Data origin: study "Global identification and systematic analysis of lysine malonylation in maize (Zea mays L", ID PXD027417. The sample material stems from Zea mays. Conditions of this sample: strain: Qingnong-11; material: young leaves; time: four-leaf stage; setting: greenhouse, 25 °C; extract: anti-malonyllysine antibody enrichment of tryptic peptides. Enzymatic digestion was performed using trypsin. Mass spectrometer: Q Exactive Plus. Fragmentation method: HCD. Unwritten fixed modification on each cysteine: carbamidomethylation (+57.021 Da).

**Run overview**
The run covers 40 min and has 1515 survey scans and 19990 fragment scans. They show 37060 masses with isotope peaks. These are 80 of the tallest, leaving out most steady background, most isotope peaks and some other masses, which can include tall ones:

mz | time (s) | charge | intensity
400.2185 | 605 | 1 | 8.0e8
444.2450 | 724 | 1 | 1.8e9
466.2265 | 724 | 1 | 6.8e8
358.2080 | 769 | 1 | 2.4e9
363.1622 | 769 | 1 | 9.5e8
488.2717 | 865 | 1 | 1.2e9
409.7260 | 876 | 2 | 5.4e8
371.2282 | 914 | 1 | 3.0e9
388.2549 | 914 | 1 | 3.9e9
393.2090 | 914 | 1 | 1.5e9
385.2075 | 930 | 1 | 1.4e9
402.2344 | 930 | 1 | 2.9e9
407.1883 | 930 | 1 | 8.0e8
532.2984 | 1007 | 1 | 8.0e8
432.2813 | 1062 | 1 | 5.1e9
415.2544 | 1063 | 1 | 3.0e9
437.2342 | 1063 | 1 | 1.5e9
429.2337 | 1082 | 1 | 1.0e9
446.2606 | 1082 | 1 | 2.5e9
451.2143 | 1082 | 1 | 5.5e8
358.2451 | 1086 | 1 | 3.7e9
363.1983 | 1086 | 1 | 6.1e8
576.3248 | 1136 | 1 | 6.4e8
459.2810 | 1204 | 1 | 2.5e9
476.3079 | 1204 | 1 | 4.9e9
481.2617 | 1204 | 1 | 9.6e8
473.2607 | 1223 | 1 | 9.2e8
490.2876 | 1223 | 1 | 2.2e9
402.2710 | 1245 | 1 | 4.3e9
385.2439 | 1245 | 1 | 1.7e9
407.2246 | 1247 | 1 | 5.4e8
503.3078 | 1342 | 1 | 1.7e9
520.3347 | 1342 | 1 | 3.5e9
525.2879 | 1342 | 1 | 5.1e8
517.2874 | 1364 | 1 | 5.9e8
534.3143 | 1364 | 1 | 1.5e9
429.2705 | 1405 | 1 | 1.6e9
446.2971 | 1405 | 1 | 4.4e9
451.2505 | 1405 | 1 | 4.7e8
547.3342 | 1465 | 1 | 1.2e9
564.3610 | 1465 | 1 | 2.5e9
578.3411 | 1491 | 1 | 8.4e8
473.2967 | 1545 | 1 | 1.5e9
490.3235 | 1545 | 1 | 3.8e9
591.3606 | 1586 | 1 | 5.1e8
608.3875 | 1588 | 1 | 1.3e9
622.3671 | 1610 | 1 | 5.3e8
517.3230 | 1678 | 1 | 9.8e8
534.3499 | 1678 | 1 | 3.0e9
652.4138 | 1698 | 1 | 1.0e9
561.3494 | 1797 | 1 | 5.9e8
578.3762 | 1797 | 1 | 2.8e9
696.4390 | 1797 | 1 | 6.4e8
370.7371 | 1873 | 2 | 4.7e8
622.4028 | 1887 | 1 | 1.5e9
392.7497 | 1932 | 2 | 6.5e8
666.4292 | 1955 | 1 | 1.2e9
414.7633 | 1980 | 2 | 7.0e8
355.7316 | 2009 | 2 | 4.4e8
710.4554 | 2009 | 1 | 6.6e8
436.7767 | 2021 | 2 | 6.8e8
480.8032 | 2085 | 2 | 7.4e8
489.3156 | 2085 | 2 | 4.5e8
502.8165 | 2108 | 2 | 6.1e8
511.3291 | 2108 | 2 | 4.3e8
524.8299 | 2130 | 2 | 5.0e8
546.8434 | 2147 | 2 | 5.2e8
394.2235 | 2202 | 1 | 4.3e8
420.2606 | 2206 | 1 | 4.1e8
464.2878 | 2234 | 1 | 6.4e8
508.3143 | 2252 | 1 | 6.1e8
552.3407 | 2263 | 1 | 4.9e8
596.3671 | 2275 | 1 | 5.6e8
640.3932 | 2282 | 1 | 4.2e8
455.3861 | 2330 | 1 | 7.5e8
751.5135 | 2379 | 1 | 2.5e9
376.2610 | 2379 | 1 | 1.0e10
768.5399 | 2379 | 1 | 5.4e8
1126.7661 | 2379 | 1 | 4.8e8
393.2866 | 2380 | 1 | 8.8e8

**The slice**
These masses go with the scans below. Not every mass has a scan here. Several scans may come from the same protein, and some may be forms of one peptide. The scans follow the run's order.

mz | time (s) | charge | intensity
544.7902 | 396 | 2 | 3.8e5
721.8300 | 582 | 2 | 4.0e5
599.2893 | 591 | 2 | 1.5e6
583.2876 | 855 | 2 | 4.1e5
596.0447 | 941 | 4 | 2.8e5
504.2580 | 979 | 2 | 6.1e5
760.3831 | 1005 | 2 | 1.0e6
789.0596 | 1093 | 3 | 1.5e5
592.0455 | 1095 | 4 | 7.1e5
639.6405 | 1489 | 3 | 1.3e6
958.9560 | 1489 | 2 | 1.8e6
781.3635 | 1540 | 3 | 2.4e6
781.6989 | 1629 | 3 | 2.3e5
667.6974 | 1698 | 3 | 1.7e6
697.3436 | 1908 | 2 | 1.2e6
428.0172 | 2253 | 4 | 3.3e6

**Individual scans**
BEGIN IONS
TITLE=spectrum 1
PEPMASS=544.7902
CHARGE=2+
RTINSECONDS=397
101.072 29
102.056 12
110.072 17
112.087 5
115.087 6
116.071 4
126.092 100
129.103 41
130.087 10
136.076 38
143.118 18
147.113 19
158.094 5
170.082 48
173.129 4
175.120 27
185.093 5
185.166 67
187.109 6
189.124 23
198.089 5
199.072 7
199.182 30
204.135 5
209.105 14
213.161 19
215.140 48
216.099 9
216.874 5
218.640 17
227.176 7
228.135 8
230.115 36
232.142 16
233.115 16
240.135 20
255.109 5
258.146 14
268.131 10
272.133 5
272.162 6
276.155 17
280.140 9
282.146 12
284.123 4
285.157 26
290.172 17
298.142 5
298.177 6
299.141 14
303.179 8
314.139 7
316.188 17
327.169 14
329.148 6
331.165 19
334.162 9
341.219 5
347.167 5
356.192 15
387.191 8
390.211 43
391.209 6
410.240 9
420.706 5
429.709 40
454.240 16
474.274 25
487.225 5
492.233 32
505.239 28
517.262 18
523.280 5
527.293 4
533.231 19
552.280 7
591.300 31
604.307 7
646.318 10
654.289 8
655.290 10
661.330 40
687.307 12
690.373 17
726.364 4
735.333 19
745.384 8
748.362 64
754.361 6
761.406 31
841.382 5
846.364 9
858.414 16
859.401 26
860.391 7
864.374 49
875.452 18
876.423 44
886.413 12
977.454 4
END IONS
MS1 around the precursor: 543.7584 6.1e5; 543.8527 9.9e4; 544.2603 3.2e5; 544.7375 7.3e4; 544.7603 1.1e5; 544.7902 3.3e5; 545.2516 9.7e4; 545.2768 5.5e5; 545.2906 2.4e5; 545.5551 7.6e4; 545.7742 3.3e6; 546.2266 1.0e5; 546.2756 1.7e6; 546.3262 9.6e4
Peak assignments: [(101.072, "Imm-Q"), (112.087, "Imm-R-NH3"), (158.094, "y1-NH3"), (175.120, "y1"), (185.166, "a2"), (198.089, "int(SGA-H2O)"), (213.161, "b2"), (216.099, "int(SGA)"), (303.179, "y3"), (331.165, "y7++"), (341.219, "b3"), (390.211, "y4"), (391.209, "y4 iso1"), (410.240, "b4-H2O"), (429.709, "y9-H2O++"), (487.225, "y5-H2O"), (505.239, "y5"), (604.307, "y6"), (661.330, "y7"), (748.362, "y8"), (858.414, "y9-H2O"), (859.401, "y9-NH3"), (860.391, "y9-NH3 iso1"), (876.423, "y9")]
Top candidate: LVQSGVDSGAR - confident, 99%
Protein: methylmalonate-semialdehyde dehydrogenase (CoA acylating) (ALDH6B2, A0A3L6DZX4)

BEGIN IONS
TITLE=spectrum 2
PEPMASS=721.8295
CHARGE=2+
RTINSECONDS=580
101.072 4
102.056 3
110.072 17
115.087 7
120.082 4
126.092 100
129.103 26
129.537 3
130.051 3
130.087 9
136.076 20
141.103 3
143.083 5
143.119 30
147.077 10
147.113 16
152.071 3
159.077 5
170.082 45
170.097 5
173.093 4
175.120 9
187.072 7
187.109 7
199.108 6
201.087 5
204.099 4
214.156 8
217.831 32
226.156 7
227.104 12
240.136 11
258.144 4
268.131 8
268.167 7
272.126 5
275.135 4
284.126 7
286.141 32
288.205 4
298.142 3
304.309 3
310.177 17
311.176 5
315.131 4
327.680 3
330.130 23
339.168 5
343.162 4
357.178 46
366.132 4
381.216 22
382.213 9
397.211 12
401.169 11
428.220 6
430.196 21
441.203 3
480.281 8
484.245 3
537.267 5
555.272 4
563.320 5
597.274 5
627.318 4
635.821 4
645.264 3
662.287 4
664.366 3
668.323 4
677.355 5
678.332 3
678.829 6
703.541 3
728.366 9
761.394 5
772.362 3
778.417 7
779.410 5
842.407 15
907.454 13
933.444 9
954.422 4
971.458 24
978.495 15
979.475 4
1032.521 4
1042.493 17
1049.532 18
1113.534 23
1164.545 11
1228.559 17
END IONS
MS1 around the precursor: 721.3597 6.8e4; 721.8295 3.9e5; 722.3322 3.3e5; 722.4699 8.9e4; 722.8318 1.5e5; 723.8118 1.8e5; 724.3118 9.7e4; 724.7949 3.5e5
Peak assignments: [(102.056, "Imm-E"), (129.103, "y1-H2O"), (130.087, "y1-NH3"), (136.076, "Imm-Y"), (147.113, "y1"), (187.109, "a1"), (272.126, "int(AAE)"), (310.177, "y2"), (311.176, "y2 iso1"), (315.131, "int(AEN)"), (330.130, "b2"), (381.216, "y3"), (382.213, "y3 iso1"), (401.169, "b3"), (480.281, "y4"), (563.320, "y5-CH4SO"), (627.318, "y5"), (664.366, "y6-CH4SO"), (728.366, "y6"), (778.417, "y7-CH4SO"), (779.410, "y7-CH4SO iso1"), (842.407, "y7"), (907.454, "y8-CH4SO"), (954.422, "y8-NH3"), (971.458, "y8"), (978.495, "y9-CH4SO"), (1042.493, "y9"), (1049.532, "y10-CH4SO"), (1113.534, "y10"), (1164.545, "y11-CH4SO"), (1228.559, "y11")]
Top candidate: K[Malonyl]DAAENTM[Oxidation]VAYK - confident, 99%
Protein: 14-3-3-like protein GF14-12 (GRF2, Q01526) (or a close relative)

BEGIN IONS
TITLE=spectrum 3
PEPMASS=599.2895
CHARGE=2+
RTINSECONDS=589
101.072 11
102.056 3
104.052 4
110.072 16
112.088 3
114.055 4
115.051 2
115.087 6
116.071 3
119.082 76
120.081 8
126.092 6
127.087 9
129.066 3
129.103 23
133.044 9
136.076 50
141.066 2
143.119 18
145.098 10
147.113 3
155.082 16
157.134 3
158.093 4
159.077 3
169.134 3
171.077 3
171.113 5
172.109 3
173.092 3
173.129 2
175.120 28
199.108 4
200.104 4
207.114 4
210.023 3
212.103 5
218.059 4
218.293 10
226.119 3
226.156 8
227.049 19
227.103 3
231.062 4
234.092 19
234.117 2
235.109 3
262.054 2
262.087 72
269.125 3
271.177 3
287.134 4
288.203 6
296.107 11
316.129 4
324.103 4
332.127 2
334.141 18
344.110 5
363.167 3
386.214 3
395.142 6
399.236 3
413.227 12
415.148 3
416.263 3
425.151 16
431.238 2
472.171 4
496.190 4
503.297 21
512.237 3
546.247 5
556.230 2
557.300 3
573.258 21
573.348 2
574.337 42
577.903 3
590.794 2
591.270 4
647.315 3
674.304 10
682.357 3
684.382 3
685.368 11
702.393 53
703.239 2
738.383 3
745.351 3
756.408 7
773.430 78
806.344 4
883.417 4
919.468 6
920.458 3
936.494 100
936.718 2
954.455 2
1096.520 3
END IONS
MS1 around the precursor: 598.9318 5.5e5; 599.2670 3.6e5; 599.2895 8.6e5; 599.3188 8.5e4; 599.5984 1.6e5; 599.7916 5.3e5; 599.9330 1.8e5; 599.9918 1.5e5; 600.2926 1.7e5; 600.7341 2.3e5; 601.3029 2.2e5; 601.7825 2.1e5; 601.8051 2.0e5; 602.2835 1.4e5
Peak assignments: [(101.072, "Imm-Q"), (112.088, "Imm-R-NH3"), (133.044, "Imm-C(cam)"), (136.076, "Imm-Y"), (141.066, "int(AS-H2O)"), (158.093, "y1-NH3"), (159.077, "int(AS)"), (172.109, "int(AQ-CO)"), (175.120, "y1"), (200.104, "int(AQ)"), (207.114, "int(YA-CO)"), (234.092, "a2"), (235.109, "int(YA)"), (262.087, "b2"), (269.125, "int(QAS-H2O)"), (271.177, "y2-NH3"), (287.134, "int(QAS)"), (288.203, "y2"), (296.107, "int(CY-CO)"), (324.103, "int(CY)"), (363.167, "int(YAQ)"), (395.142, "int(CYA)"), (399.236, "y3-NH3"), (416.263, "y3"), (425.151, "b3"), (496.190, "b4"), (503.297, "y4"), (557.300, "y5-NH3"), (574.337, "y5"), (684.382, "y6-H2O"), (685.368, "y6-NH3"), (702.393, "y6"), (756.408, "y7-NH3"), (773.430, "y7"), (919.468, "y8-NH3"), (920.458, "y8-NH3 iso1"), (936.494, "y8"), (1096.520, "y9")]
Top candidate: TCYAQASQIR - confident, 99%
Protein: Small ribosomal subunit protein eS1 (ZEAMMB73_Zm00001d048158, A0A1D6PI63)

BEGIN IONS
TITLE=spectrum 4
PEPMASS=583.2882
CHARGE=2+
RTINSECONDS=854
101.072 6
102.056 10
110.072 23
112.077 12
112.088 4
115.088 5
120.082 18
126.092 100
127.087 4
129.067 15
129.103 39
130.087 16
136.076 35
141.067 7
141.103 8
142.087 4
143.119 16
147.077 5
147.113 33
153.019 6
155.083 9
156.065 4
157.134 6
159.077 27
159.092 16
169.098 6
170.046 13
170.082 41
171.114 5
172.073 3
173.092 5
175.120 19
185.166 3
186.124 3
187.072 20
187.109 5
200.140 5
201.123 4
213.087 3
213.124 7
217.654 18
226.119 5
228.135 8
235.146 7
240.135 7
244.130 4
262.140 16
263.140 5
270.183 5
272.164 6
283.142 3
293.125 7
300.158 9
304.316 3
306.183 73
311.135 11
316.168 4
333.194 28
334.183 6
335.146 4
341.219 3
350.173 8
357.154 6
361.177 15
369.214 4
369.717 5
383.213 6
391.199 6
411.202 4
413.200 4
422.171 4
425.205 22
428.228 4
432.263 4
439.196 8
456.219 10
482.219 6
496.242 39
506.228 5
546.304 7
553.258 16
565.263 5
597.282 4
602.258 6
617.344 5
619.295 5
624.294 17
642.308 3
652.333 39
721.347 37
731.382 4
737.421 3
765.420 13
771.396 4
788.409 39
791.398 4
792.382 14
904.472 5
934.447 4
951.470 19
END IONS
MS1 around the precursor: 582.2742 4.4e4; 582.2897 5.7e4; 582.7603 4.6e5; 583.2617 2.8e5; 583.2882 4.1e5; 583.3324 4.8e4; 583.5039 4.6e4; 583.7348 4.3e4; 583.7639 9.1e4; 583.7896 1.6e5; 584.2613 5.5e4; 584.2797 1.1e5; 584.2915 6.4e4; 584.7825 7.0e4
Peak assignments: [(129.103, "y1-H2O"), (130.087, "y1-NH3"), (136.076, "Imm-Y"), (147.113, "y1"), (159.092, "Imm-W"), (187.109, "a1"), (316.168, "y2-NH3"), (333.194, "y2"), (350.173, "a2"), (432.263, "y3"), (546.304, "y4"), (602.258, "b5-H2O"), (617.344, "y5"), (731.382, "y6"), (788.409, "y7"), (934.447, "y8-NH3"), (951.470, "y8")]
Top candidate: K[Malonyl]YGNANVWK - confident, 99%
Protein: Serine/threonine-protein phosphatase (LOC100282302, B6T4R7)

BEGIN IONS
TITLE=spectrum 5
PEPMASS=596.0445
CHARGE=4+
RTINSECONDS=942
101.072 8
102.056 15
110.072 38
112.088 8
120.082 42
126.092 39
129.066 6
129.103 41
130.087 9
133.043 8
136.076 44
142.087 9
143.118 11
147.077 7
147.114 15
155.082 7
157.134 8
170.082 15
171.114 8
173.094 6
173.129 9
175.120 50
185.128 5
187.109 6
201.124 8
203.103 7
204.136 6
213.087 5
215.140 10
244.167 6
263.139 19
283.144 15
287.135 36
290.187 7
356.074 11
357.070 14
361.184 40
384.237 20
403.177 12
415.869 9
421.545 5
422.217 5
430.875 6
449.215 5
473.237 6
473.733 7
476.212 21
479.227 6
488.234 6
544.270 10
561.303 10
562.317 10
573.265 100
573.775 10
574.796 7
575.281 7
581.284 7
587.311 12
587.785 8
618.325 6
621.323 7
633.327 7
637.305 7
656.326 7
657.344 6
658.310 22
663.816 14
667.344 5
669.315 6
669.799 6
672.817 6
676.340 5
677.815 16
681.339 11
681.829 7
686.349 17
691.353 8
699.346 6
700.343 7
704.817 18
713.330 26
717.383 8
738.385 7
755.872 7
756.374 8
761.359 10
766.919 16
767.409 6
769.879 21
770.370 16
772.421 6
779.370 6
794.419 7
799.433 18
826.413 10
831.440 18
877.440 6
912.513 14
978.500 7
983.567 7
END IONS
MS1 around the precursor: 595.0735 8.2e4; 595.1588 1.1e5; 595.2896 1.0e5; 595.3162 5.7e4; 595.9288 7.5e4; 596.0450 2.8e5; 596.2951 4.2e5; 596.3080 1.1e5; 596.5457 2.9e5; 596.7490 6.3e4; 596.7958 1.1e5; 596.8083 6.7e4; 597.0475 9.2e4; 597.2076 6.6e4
Peak assignments: [(101.072, "Imm-Q"), (110.072, "Imm-H"), (112.088, "Imm-R-NH3"), (120.082, "b2-NH3++"), (133.043, "Imm-C(cam)"), (175.120, "y1"), (287.135, "y5++"), (361.184, "y3"), (384.237, "b3"), (403.177, "b6++"), (476.212, "y4"), (544.270, "b4"), (573.265, "y5"), (658.310, "b5"), (686.349, "y6"), (799.433, "y7"), (912.513, "y8")]
Top candidate: RVQCNM[Oxidation]GAK[Malonyl]NHAIILPDADR - confident, 99%
Protein: methylmalonate-semialdehyde dehydrogenase (CoA acylating) (ALDH6B2, A0A3L6DZX4)

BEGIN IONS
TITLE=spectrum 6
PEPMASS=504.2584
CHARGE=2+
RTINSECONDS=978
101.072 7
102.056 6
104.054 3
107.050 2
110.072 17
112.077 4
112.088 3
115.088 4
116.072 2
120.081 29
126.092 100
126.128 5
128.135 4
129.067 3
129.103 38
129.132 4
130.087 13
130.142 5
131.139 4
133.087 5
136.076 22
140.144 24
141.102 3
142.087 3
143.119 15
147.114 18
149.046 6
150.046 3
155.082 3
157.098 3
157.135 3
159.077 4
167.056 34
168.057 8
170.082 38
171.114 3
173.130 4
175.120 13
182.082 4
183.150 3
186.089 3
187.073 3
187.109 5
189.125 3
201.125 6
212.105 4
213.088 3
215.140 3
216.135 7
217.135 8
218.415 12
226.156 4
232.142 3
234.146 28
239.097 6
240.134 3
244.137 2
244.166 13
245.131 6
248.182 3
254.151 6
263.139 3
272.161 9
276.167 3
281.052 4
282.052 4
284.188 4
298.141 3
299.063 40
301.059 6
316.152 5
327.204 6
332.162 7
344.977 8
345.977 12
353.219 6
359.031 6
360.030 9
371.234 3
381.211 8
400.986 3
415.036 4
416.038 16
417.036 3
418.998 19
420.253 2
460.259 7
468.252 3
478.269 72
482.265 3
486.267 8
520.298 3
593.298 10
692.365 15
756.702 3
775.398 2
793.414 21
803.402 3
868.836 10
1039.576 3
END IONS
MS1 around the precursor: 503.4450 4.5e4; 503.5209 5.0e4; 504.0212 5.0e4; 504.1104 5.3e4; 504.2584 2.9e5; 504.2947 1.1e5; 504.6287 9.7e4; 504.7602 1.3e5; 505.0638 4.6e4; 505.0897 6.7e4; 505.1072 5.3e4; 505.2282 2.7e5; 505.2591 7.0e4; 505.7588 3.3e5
Peak assignments: [(120.081, "Imm-F"), (129.103, "y1-H2O"), (130.087, "y1-NH3"), (147.114, "y1"), (187.109, "a1"), (216.135, "y2-H2O"), (234.146, "y2"), (298.141, "b2-H2O"), (316.152, "b2"), (332.162, "int(PFS)"), (460.259, "y4-H2O"), (478.269, "y4"), (593.298, "y5"), (692.365, "y6"), (775.398, "y7-H2O"), (793.414, "y7")]
Top candidate: K[Malonyl]TVDPFSK - confident, 98%
Protein: Small ribosomal subunit protein eS1 (ZEAMMB73_Zm00001d048158, A0A1D6PI63)

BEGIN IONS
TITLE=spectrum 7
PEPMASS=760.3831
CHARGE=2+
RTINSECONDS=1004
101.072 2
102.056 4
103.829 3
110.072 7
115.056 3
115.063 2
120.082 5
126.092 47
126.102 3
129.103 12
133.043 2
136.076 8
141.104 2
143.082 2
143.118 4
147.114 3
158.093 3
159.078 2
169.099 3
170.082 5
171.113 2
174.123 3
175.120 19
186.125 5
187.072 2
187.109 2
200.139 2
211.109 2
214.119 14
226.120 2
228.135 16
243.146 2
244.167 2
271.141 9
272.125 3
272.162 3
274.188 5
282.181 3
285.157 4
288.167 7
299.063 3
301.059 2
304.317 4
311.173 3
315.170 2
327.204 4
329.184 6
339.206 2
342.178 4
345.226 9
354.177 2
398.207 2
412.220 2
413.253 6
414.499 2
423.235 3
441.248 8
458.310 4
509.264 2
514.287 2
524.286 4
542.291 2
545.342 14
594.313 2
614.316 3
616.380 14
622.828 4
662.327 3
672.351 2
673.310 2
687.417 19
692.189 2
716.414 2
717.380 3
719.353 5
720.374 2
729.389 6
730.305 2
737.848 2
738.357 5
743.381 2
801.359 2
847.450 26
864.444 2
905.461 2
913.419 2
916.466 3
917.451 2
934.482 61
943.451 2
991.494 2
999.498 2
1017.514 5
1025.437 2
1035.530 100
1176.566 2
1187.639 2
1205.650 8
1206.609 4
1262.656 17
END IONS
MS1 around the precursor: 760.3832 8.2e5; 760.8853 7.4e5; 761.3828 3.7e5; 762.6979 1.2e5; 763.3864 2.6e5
Peak assignments: [(133.043, "Imm-C(cam)"), (143.082, "int(AA)"), (143.118, "int(AV-CO)"), (158.093, "y1-NH3"), (159.078, "int(AS)"), (171.113, "int(AV)"), (175.120, "y1"), (186.125, "a3"), (214.119, "b3"), (243.146, "a4"), (271.141, "b4"), (272.125, "int(GK[Malonyl])"), (272.162, "int(ASL)"), (274.188, "y2"), (345.226, "y3"), (458.310, "y4"), (509.264, "y10-H2O++"), (545.342, "y5"), (616.380, "y6"), (687.417, "y7"), (847.450, "y8"), (916.466, "y9-H2O"), (917.451, "y9-NH3"), (934.482, "y9"), (1017.514, "y10-H2O"), (1035.530, "y10")]
Top candidate: GGVGK[Malonyl]TSCAASLAVR - confident, 99%
Protein: Putative arsenical pump-driving ATPase (MTH_1511, A0A3L6EZ42)

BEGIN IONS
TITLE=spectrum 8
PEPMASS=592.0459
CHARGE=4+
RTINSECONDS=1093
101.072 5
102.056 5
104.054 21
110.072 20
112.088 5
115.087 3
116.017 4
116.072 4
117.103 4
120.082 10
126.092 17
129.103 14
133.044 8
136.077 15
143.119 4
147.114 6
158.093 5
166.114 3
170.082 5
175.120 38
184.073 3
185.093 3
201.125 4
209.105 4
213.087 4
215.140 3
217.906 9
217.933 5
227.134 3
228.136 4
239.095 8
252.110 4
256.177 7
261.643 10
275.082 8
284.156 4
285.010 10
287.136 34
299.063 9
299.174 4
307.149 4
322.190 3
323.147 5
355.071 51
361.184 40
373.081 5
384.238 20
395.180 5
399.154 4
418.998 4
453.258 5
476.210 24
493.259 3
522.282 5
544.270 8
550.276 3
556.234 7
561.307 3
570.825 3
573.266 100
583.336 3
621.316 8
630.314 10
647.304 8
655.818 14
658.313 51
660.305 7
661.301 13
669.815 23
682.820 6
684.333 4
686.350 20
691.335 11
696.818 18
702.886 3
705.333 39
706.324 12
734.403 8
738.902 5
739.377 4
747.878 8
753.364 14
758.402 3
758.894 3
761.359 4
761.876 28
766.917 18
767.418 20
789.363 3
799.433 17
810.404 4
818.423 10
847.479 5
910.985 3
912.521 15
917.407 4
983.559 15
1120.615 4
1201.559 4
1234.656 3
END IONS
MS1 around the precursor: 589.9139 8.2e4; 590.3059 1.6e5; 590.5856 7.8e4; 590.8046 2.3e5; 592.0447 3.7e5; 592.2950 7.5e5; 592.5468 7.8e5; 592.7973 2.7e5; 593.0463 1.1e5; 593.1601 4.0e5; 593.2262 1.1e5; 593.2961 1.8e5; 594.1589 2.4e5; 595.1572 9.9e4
Against scan 5, this peptide measures about 15.99 Da lighter. Recurring here: that scan's y1, y3, y4, y5, y5++, y6, y7 and y8. Moved by the same mass, divided by the ion's charge: scan 5's b6++ to 395.180.
Peak assignments: [(101.072, "Imm-Q"), (104.054, "Imm-M"), (110.072, "Imm-H"), (112.088, "Imm-R-NH3"), (120.082, "b2-NH3++"), (133.044, "Imm-C(cam)"), (158.093, "y1-NH3"), (175.120, "y1"), (185.093, "int(PD-CO)"), (209.105, "int(HA)"), (213.087, "int(PD)"), (228.136, "int(VQ)"), (252.110, "int(NH)"), (256.177, "b2"), (275.082, "int(CN)"), (287.136, "y5++"), (322.190, "int(HAI)"), (323.147, "int(NHA)"), (361.184, "y3"), (384.238, "b3"), (395.180, "b6++"), (399.154, "int(PDAD)"), (476.210, "y4"), (544.270, "b4"), (556.234, "y5-NH3"), (573.266, "y5"), (630.314, "a5"), (658.313, "b5"), (686.350, "y6"), (761.359, "a6"), (789.363, "b6"), (799.433, "y7"), (912.521, "y8"), (917.407, "b8"), (983.559, "y9"), (1120.615, "y10"), (1234.656, "y11")]
Top candidate: RVQCNMGAK[Malonyl]NHAIILPDADR - confident, 99%
Protein: methylmalonate-semialdehyde dehydrogenase (CoA acylating) (ALDH6B2, A0A3L6DZX4)

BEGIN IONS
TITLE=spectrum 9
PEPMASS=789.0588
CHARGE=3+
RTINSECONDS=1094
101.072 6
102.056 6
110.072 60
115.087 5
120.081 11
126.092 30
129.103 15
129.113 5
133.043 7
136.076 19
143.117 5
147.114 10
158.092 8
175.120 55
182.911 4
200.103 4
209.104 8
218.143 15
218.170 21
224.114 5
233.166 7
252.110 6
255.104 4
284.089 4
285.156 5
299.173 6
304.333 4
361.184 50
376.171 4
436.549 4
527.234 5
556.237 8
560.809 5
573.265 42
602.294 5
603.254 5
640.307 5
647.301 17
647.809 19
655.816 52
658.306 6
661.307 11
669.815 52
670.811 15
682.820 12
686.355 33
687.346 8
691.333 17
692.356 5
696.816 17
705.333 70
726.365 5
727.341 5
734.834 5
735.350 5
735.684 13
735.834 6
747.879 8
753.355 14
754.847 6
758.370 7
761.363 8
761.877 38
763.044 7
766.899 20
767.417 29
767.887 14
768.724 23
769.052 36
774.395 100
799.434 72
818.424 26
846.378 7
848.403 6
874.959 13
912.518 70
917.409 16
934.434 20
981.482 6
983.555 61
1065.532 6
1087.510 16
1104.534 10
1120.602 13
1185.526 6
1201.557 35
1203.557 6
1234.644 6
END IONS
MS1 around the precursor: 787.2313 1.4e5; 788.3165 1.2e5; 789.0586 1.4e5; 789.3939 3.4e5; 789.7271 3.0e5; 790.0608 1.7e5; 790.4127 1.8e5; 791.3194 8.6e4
Same neutral mass as scan 8, at another charge and at about the same time. Recurring here: that scan's y3, y5, y6, y7, y8, y9, y10 and y11.
Peak assignments: [(101.072, "Imm-Q"), (110.072, "Imm-H"), (120.081, "b2-NH3++"), (129.113, "a1"), (133.043, "Imm-C(cam)"), (158.092, "y1-NH3"), (175.120, "y1"), (361.184, "y3"), (527.234, "b4-NH3"), (556.237, "y5-NH3"), (560.809, "y10++"), (573.265, "y5"), (640.307, "b5-H2O"), (658.306, "b5"), (661.307, "y17+++"), (686.355, "y6"), (687.346, "y6 iso1"), (727.341, "b12++"), (799.434, "y7"), (846.378, "b7"), (912.518, "y8"), (917.409, "b8"), (983.555, "y9"), (1087.510, "b19-NH3++"), (1120.602, "y10"), (1234.644, "y11")]
Top candidate: RVQCNMGAK[Malonyl]NHAIILPDADR - confident, 99%
Protein: methylmalonate-semialdehyde dehydrogenase (CoA acylating) (ALDH6B2, A0A3L6DZX4)

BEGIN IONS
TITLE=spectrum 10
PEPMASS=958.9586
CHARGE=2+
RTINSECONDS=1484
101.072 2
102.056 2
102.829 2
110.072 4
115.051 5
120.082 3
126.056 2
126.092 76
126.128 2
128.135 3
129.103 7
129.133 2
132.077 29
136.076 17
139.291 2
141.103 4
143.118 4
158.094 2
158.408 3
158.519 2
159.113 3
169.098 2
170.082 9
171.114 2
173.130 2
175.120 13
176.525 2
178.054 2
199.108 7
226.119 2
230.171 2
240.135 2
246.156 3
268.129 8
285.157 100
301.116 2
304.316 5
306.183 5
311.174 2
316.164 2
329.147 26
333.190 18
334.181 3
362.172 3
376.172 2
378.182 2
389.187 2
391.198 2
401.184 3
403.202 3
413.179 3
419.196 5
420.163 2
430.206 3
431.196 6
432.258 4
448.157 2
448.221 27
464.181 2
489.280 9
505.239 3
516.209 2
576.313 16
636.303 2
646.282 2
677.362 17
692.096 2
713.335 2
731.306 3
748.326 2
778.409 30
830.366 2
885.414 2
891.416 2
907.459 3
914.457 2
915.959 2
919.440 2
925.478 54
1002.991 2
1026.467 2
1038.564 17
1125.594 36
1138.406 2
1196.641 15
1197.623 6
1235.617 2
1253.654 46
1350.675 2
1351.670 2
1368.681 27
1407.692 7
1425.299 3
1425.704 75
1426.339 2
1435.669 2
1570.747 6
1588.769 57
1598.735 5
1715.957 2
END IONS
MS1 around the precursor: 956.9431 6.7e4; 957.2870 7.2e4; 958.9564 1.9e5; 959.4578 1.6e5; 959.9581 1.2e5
Peak assignments: [(120.082, "Imm-F"), (136.076, "Imm-Y"), (158.094, "y1-NH3"), (175.120, "y1"), (246.156, "y2"), (301.116, "int(GN[Deamidated]GA)"), (316.164, "y3-NH3"), (329.147, "b2"), (333.190, "y3"), (432.258, "y4"), (489.280, "y5"), (576.313, "y6"), (677.362, "y7"), (778.409, "y8"), (907.459, "y9-H2O"), (925.478, "y9"), (1038.564, "y10"), (1125.594, "y11"), (1196.641, "y12"), (1253.654, "y13"), (1350.675, "y14-H2O"), (1351.670, "y14-H2O iso1"), (1368.681, "y14"), (1407.692, "y15-H2O"), (1425.704, "y15"), (1570.747, "y16-H2O"), (1588.769, "y16")]
Top candidate: NK[Malonyl]YGN[Deamidated]GASIFTTSGVSAR - fairly confident, 90%
Protein: methylmalonate-semialdehyde dehydrogenase (CoA acylating) (ALDH6B2, A0A3L6DZX4)

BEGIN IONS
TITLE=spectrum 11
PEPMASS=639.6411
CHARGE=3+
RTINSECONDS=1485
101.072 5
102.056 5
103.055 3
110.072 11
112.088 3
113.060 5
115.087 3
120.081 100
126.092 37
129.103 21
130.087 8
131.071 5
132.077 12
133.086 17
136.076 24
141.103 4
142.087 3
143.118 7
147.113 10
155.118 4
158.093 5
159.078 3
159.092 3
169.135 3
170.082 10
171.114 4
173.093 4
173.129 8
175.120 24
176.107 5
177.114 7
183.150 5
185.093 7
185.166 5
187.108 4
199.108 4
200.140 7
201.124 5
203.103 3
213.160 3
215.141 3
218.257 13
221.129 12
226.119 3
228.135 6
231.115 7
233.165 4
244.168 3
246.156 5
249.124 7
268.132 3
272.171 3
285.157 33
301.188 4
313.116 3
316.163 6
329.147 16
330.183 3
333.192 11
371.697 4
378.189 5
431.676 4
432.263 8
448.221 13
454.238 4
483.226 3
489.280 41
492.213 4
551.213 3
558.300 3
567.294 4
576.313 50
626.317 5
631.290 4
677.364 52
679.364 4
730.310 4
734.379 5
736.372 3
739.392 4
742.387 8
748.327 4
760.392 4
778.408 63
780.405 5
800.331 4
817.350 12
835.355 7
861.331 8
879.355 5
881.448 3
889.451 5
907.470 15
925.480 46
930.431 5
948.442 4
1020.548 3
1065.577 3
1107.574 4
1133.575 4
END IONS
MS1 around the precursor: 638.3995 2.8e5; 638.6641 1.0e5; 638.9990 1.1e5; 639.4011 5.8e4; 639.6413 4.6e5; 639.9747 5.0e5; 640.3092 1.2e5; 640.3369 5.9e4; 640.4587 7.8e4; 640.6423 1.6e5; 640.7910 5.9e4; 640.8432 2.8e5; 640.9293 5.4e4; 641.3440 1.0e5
Same neutral mass as scan 10, at another charge and at about the same time. Recurring here: scan 10's y2, y3, y4, y5, y6, y7, y8 and y9.
Peak assignments: [(112.088, "Imm-R-NH3"), (120.081, "Imm-F"), (136.076, "Imm-Y"), (158.093, "y1-NH3"), (159.078, "int(AS)"), (173.129, "int(SI-CO)"), (175.120, "y1"), (185.093, "int(TT-H2O)"), (187.108, "int(VS)"), (201.124, "int(SI)"), (203.103, "int(TT)"), (221.129, "int(FT-CO)"), (231.115, "int(FT-H2O)"), (246.156, "y2"), (249.124, "int(FT)"), (316.163, "y3-NH3"), (329.147, "b2"), (330.183, "y7-H2O++"), (333.192, "y3"), (432.263, "y4"), (454.238, "y9-H2O++"), (489.280, "y5"), (492.213, "b3"), (558.300, "y6-H2O"), (576.313, "y6"), (677.364, "y7"), (760.392, "y8-H2O"), (778.408, "y8"), (861.331, "b8-H2O"), (879.355, "b8"), (907.470, "y9-H2O"), (925.480, "y9"), (1020.548, "y10-H2O"), (1107.574, "y11-H2O")]
Top candidate: NK[Malonyl]YGN[Deamidated]GASIFTTSGVSAR - fairly confident, 90%
Protein: methylmalonate-semialdehyde dehydrogenase (CoA acylating) (ALDH6B2, A0A3L6DZX4)

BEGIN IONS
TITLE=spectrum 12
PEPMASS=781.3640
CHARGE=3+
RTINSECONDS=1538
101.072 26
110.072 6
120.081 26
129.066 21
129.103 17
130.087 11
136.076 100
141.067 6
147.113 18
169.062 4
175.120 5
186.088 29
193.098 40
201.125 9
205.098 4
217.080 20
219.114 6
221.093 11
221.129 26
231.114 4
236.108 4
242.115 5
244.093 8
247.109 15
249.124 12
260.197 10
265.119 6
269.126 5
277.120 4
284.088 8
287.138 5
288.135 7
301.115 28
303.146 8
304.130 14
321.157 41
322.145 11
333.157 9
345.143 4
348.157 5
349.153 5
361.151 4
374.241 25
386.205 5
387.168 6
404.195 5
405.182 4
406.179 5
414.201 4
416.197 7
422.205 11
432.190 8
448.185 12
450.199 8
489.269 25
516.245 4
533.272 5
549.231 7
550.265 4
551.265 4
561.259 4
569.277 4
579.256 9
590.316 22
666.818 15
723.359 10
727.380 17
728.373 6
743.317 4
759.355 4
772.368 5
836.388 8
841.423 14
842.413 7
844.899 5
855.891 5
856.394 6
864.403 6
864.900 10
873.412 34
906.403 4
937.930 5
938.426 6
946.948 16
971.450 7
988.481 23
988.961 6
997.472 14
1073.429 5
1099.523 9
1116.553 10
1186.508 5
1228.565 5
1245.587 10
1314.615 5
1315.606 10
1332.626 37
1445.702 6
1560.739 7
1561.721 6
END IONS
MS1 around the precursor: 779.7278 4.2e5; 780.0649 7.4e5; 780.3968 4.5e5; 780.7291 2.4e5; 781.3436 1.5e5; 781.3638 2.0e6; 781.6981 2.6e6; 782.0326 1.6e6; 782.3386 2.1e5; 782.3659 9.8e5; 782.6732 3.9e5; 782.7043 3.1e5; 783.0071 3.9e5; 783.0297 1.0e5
Peak assignments: [(101.072, "a2"), (110.072, "Imm-H"), (120.081, "Imm-F"), (129.066, "b2"), (136.076, "Imm-Y"), (175.120, "y1"), (186.088, "b3"), (193.098, "int(GY-CO)"), (201.125, "int(IS)"), (205.098, "int(FG)"), (217.080, "int(SE)"), (221.093, "int(GY)"), (221.129, "int(TF-CO)"), (231.114, "int(TF-H2O)"), (244.093, "int(QD)"), (247.109, "int(YT-H2O)"), (249.124, "int(TF)"), (265.119, "int(YT)"), (301.115, "int(GQD)"), (304.130, "int(GYT-H2O)"), (321.157, "a4"), (322.145, "int(GYT)"), (333.157, "int(FGQ)"), (345.143, "int(SEQ)"), (349.153, "b4"), (387.168, "int(EQF-H2O)"), (405.182, "int(EQF)"), (414.201, "int(GQDI)"), (422.205, "a5"), (432.190, "b5-H2O"), (448.185, "int(FGQD)"), (450.199, "b5"), (489.269, "y4"), (550.265, "y9-NH3++"), (579.256, "b6-H2O"), (590.316, "y5"), (666.818, "y11++"), (723.359, "y12++"), (727.380, "y6"), (728.373, "y6 iso1"), (772.368, "y13-NH3++"), (836.388, "y14-NH3++"), (841.423, "y7"), (842.413, "y7 iso1"), (844.899, "y14++"), (864.403, "y15-H2O++"), (864.900, "y15-NH3++"), (873.412, "y15++"), (937.930, "y16-H2O++"), (938.426, "y16-NH3++"), (946.948, "y16++"), (971.450, "y8-NH3"), (988.481, "y8"), (988.961, "y17-NH3++"), (997.472, "y17++"), (1099.523, "y9-NH3"), (1116.553, "y9"), (1228.565, "y10-NH3"), (1245.587, "y10"), (1314.615, "y11-H2O"), (1315.606, "y11-NH3"), (1332.626, "y11"), (1445.702, "y12"), (1560.739, "y13"), (1561.721, "y13 iso1")]
Top candidate: GAGYTFGQDISEQFNHTNSLR - confident, 99%
Protein: Serine/threonine-protein phosphatase (LOC100282302, B6T4R7)

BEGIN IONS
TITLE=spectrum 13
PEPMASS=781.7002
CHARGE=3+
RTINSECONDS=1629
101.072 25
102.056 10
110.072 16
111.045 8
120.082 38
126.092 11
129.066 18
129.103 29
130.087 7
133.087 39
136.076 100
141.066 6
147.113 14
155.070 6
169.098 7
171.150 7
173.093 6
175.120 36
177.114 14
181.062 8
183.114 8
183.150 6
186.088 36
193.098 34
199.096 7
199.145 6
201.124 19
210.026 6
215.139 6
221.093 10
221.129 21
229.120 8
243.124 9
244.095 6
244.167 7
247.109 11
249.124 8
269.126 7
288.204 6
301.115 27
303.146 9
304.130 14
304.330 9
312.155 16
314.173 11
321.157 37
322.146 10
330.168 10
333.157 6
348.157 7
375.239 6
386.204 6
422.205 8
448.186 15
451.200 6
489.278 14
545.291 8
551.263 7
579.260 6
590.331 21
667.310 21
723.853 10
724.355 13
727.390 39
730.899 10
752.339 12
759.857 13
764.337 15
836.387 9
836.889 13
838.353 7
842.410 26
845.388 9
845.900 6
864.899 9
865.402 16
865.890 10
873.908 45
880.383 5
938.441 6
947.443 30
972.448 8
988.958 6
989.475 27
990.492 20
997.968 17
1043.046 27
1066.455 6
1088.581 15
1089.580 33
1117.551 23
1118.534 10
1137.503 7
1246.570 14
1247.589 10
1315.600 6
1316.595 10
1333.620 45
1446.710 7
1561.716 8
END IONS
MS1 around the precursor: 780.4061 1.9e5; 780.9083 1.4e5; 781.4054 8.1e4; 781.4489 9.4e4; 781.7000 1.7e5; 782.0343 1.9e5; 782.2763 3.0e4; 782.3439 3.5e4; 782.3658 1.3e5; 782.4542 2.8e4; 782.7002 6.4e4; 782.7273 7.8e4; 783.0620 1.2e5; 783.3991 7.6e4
Against scan 12, this peptide measures about 1.01 Da heavier. The peaks in common include scan 12's b2, b3, y1, y4 and y6. Shifted by that mass, divided by the ion's charge: scan 12's y8 to 989.475, y9 to 1117.551, y10 to 1246.570, y11 to 1333.620, y11++ to 667.310.
Peak assignments: [(101.072, "a2"), (102.056, "Imm-E"), (110.072, "Imm-H"), (120.082, "Imm-F"), (129.066, "b2"), (136.076, "Imm-Y"), (175.120, "y1"), (183.114, "int(IS-H2O)"), (186.088, "b3"), (193.098, "int(GY-CO)"), (201.124, "int(IS)"), (221.093, "int(GY)"), (221.129, "int(TF-CO)"), (229.120, "int(DI)"), (244.095, "int(QD)"), (249.124, "int(TF)"), (288.204, "y2"), (301.115, "int(GQD)"), (304.130, "int(GYT-H2O)"), (312.155, "int(ISE-H2O)"), (322.146, "int(GYT)"), (330.168, "int(ISE)"), (333.157, "int(FGQ)"), (375.239, "y3"), (448.186, "int(FGQD)"), (489.278, "y4"), (579.260, "b6-H2O"), (590.331, "y5"), (667.310, "y11++"), (723.853, "y12++"), (724.355, "y12++ iso1"), (727.390, "y6"), (764.337, "b8-H2O"), (836.387, "y14-H2O++"), (836.889, "y14-NH3++"), (842.410, "y7"), (845.388, "y14++"), (845.900, "y14++ iso1"), (864.899, "y15-H2O++"), (865.402, "y15-NH3++"), (865.890, "y15-NH3++ iso1"), (873.908, "y15++"), (938.441, "y16-H2O++"), (947.443, "y16++"), (972.448, "y8-NH3"), (988.958, "y17-H2O++"), (989.475, "y8"), (990.492, "y8 iso1"), (997.968, "y17++"), (1117.551, "y9"), (1246.570, "y10"), (1247.589, "y10 iso1"), (1315.600, "y11-H2O"), (1316.595, "y11-NH3"), (1333.620, "y11"), (1446.710, "y12"), (1561.716, "y13")]
Top candidate: GAGYTFGQDISEQFN[Deamidated]HTNSLR - confident, 99%
Protein: Serine/threonine-protein phosphatase (LOC100282302, B6T4R7)

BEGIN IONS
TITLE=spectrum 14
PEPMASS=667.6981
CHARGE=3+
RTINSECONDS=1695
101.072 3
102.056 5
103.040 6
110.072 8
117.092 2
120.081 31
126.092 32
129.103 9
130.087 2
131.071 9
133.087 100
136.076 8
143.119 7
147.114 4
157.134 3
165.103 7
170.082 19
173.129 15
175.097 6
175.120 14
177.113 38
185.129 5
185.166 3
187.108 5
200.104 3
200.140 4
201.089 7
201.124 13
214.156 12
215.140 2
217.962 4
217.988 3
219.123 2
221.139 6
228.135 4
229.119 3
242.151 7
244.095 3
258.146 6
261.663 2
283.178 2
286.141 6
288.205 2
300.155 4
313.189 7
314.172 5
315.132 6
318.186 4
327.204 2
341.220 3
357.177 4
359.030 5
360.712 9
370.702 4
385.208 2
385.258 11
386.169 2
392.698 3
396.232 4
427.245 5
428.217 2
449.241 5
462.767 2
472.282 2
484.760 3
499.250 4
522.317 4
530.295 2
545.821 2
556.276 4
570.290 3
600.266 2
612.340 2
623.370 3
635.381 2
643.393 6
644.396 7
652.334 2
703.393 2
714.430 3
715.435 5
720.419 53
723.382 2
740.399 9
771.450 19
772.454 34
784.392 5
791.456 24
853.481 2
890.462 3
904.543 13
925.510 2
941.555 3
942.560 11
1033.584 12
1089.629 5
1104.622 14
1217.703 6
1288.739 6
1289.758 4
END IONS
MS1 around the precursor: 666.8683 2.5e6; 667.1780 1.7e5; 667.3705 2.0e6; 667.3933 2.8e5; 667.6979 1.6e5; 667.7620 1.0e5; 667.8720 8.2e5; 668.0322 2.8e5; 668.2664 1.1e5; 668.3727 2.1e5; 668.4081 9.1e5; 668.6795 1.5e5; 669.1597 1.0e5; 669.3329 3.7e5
Peak assignments: [(101.072, "Imm-Q"), (102.056, "Imm-E"), (110.072, "Imm-H"), (175.120, "y1"), (187.108, "a1"), (258.146, "a2"), (261.663, "y4++"), (286.141, "b2"), (288.205, "y2"), (300.155, "int(DIA)"), (314.172, "int(LAE)"), (315.132, "int(AQD)"), (357.177, "b3"), (360.712, "y6++"), (385.208, "int(ALAE)"), (385.258, "y3"), (386.169, "int(AAQD)"), (392.698, "b7++"), (396.232, "y7++"), (428.217, "int(AQDI)"), (449.241, "b8++"), (484.760, "b9++"), (522.317, "y4"), (600.266, "b5"), (623.370, "y5"), (703.393, "y6-NH3"), (720.419, "y6"), (740.399, "b14++"), (784.392, "b7"), (791.456, "y7"), (904.543, "y8"), (1033.584, "y9"), (1104.622, "y10"), (1217.703, "y11"), (1288.739, "y12"), (1289.758, "y12 iso1")]
Top candidate: K[Malonyl]AAQDIALAELAPTHPIR - fairly confident, 90%
Protein: 14-3-3-like protein GF14-12 (GRF2, Q01526) (or a close relative)

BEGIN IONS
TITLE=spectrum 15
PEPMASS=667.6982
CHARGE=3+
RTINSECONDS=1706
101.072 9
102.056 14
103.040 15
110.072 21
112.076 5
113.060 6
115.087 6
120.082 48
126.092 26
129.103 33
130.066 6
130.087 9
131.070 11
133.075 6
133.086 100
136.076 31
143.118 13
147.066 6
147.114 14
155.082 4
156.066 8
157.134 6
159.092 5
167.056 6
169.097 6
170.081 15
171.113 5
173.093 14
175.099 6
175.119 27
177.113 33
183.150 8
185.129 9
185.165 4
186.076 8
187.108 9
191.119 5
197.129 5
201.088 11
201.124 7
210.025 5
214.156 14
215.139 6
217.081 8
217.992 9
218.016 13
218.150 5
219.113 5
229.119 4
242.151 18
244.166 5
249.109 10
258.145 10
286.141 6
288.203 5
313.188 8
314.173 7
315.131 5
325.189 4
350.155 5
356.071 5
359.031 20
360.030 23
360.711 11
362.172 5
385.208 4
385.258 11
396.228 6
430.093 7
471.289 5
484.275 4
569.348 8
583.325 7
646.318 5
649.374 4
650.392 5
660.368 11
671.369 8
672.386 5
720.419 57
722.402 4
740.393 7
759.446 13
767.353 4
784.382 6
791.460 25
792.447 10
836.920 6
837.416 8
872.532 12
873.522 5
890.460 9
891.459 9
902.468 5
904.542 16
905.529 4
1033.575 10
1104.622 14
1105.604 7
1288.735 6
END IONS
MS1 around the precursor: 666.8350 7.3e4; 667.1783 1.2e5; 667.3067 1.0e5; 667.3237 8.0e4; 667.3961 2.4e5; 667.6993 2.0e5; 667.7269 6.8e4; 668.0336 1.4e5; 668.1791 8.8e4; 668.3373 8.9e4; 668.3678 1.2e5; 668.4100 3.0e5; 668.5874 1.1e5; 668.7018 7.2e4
The same precursor as scan 14 and at about the same time. Shared peaks include scan 14's y6, y6++, y7, y7++, y8, y9, y10 and y12.
Peak assignments: [(101.072, "Imm-Q"), (102.056, "Imm-E"), (110.072, "Imm-H"), (175.119, "y1"), (187.108, "a1"), (258.145, "a2"), (286.141, "b2"), (288.203, "y2"), (314.173, "int(LAE)"), (315.131, "int(AQD)"), (360.711, "y6++"), (385.208, "int(ALAE)"), (385.258, "y3"), (396.228, "y7++"), (720.419, "y6"), (740.393, "b14++"), (767.353, "b7-NH3"), (784.382, "b7"), (791.460, "y7"), (904.542, "y8"), (1033.575, "y9"), (1104.622, "y10"), (1288.735, "y12")]
Top candidate: K[Malonyl]AAQDIALAELAPTHPIR - fairly confident, 90%
Protein: 14-3-3-like protein GF14-12 (GRF2, Q01526) (or a close relative)

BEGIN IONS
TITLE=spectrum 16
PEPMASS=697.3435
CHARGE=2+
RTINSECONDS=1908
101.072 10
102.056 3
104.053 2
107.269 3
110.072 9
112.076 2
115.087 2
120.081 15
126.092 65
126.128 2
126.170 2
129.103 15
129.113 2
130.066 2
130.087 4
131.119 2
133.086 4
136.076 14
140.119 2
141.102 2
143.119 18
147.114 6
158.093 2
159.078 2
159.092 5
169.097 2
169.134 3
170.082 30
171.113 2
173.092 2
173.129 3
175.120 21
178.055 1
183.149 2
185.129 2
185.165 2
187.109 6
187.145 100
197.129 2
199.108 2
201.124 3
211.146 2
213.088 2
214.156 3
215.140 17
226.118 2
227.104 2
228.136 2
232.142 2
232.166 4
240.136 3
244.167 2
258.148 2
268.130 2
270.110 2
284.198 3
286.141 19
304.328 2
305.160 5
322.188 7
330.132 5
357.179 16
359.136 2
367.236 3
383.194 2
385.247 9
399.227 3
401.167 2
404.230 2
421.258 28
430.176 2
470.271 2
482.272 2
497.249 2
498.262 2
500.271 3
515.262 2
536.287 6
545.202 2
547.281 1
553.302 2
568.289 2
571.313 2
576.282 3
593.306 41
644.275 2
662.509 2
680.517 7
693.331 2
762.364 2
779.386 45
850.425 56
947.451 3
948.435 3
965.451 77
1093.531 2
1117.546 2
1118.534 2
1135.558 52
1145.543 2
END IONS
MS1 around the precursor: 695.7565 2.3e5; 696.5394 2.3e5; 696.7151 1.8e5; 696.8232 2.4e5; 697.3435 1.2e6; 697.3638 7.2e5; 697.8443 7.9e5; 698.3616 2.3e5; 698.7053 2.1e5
Peak assignments: [(120.081, "Imm-F"), (129.113, "Imm-R"), (158.093, "y1-NH3"), (159.092, "Imm-W"), (175.120, "y1"), (187.145, "a2"), (197.129, "b2-H2O"), (215.140, "b2"), (305.160, "y2-NH3"), (322.188, "y2"), (330.132, "int(K[Malonyl]D)"), (359.136, "int(WGD)"), (401.167, "int(K[Malonyl]DA)"), (404.230, "y3-NH3"), (421.258, "y3"), (430.176, "int(DAWG)"), (536.287, "y4"), (576.282, "y5-NH3"), (593.306, "y5"), (762.364, "y6-NH3"), (779.386, "y6"), (850.425, "y7"), (965.451, "y8")]
Top candidate: TLK[Malonyl]DAWGDVFR - confident, 99%
Protein: methylmalonate-semialdehyde dehydrogenase (CoA acylating) (ALDH6B2, A0A3L6DZX4)

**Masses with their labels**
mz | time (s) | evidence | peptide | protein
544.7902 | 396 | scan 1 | LVQSGVDSGAR | ALDH6B2
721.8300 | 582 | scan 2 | K[Malonyl]DAAENTM[Oxidation]VAYK | GRF2 (or a close relative)
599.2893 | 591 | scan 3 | TCYAQASQIR | Small ribosomal subunit protein eS1 (A0A1D6PI63)
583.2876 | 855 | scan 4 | K[Malonyl]YGNANVWK | Serine/threonine-protein phosphatase (B6T4R7)
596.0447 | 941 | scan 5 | RVQCNM[Oxidation]GAK[Malonyl]NHAIILPDADR | ALDH6B2
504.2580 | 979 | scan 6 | K[Malonyl]TVDPFSK | Small ribosomal subunit protein eS1 (A0A1D6PI63)
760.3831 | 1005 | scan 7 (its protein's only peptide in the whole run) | GGVGK[Malonyl]TSCAASLAVR | Putative arsenical pump-driving ATPase (A0A3L6EZ42) (rests on one peptide)
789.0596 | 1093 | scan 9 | RVQCNMGAK[Malonyl]NHAIILPDADR | ALDH6B2
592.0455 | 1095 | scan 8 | RVQCNMGAK[Malonyl]NHAIILPDADR | ALDH6B2
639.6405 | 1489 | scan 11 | NK[Malonyl]YGN[Deamidated]GASIFTTSGVSAR | ALDH6B2
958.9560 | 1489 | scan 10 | NK[Malonyl]YGN[Deamidated]GASIFTTSGVSAR | ALDH6B2
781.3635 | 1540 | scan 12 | GAGYTFGQDISEQFNHTNSLR | Serine/threonine-protein phosphatase (B6T4R7)
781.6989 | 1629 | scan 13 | GAGYTFGQDISEQFN[Deamidated]HTNSLR | Serine/threonine-protein phosphatase (B6T4R7)
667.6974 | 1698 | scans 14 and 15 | K[Malonyl]AAQDIALAELAPTHPIR | GRF2 (or a close relative)
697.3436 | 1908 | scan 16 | TLK[Malonyl]DAWGDVFR | ALDH6B2
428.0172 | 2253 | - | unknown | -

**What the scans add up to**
- Scans 1, 5, 8, 9, 10, 11 and 16: 4 peptides of methylmalonate-semialdehyde dehydrogenase (CoA acylating) (ALDH6B2, A0A3L6DZX4). These scans cover residues 779-789, 941-960, 1016-1026 and 1087-1104 of its 1179 residues.
- Scans 2, 14 and 15: 2 peptides of 14-3-3-like protein GF14-12 (GRF2, Q01526). These scans cover residues 148-176 of its 261 residues. Each could also come from a close relative.
- Scans 3 and 6: 2 peptides of Small ribosomal subunit protein eS1 (ZEAMMB73_Zm00001d048158, A0A1D6PI63). These scans cover residues 65-72 and 215-224 of its 322 residues.
- Scans 4, 12 and 13: 2 peptides of Serine/threonine-protein phosphatase (LOC100282302, B6T4R7). These scans cover residues 134-142 and 213-233 of its 307 residues.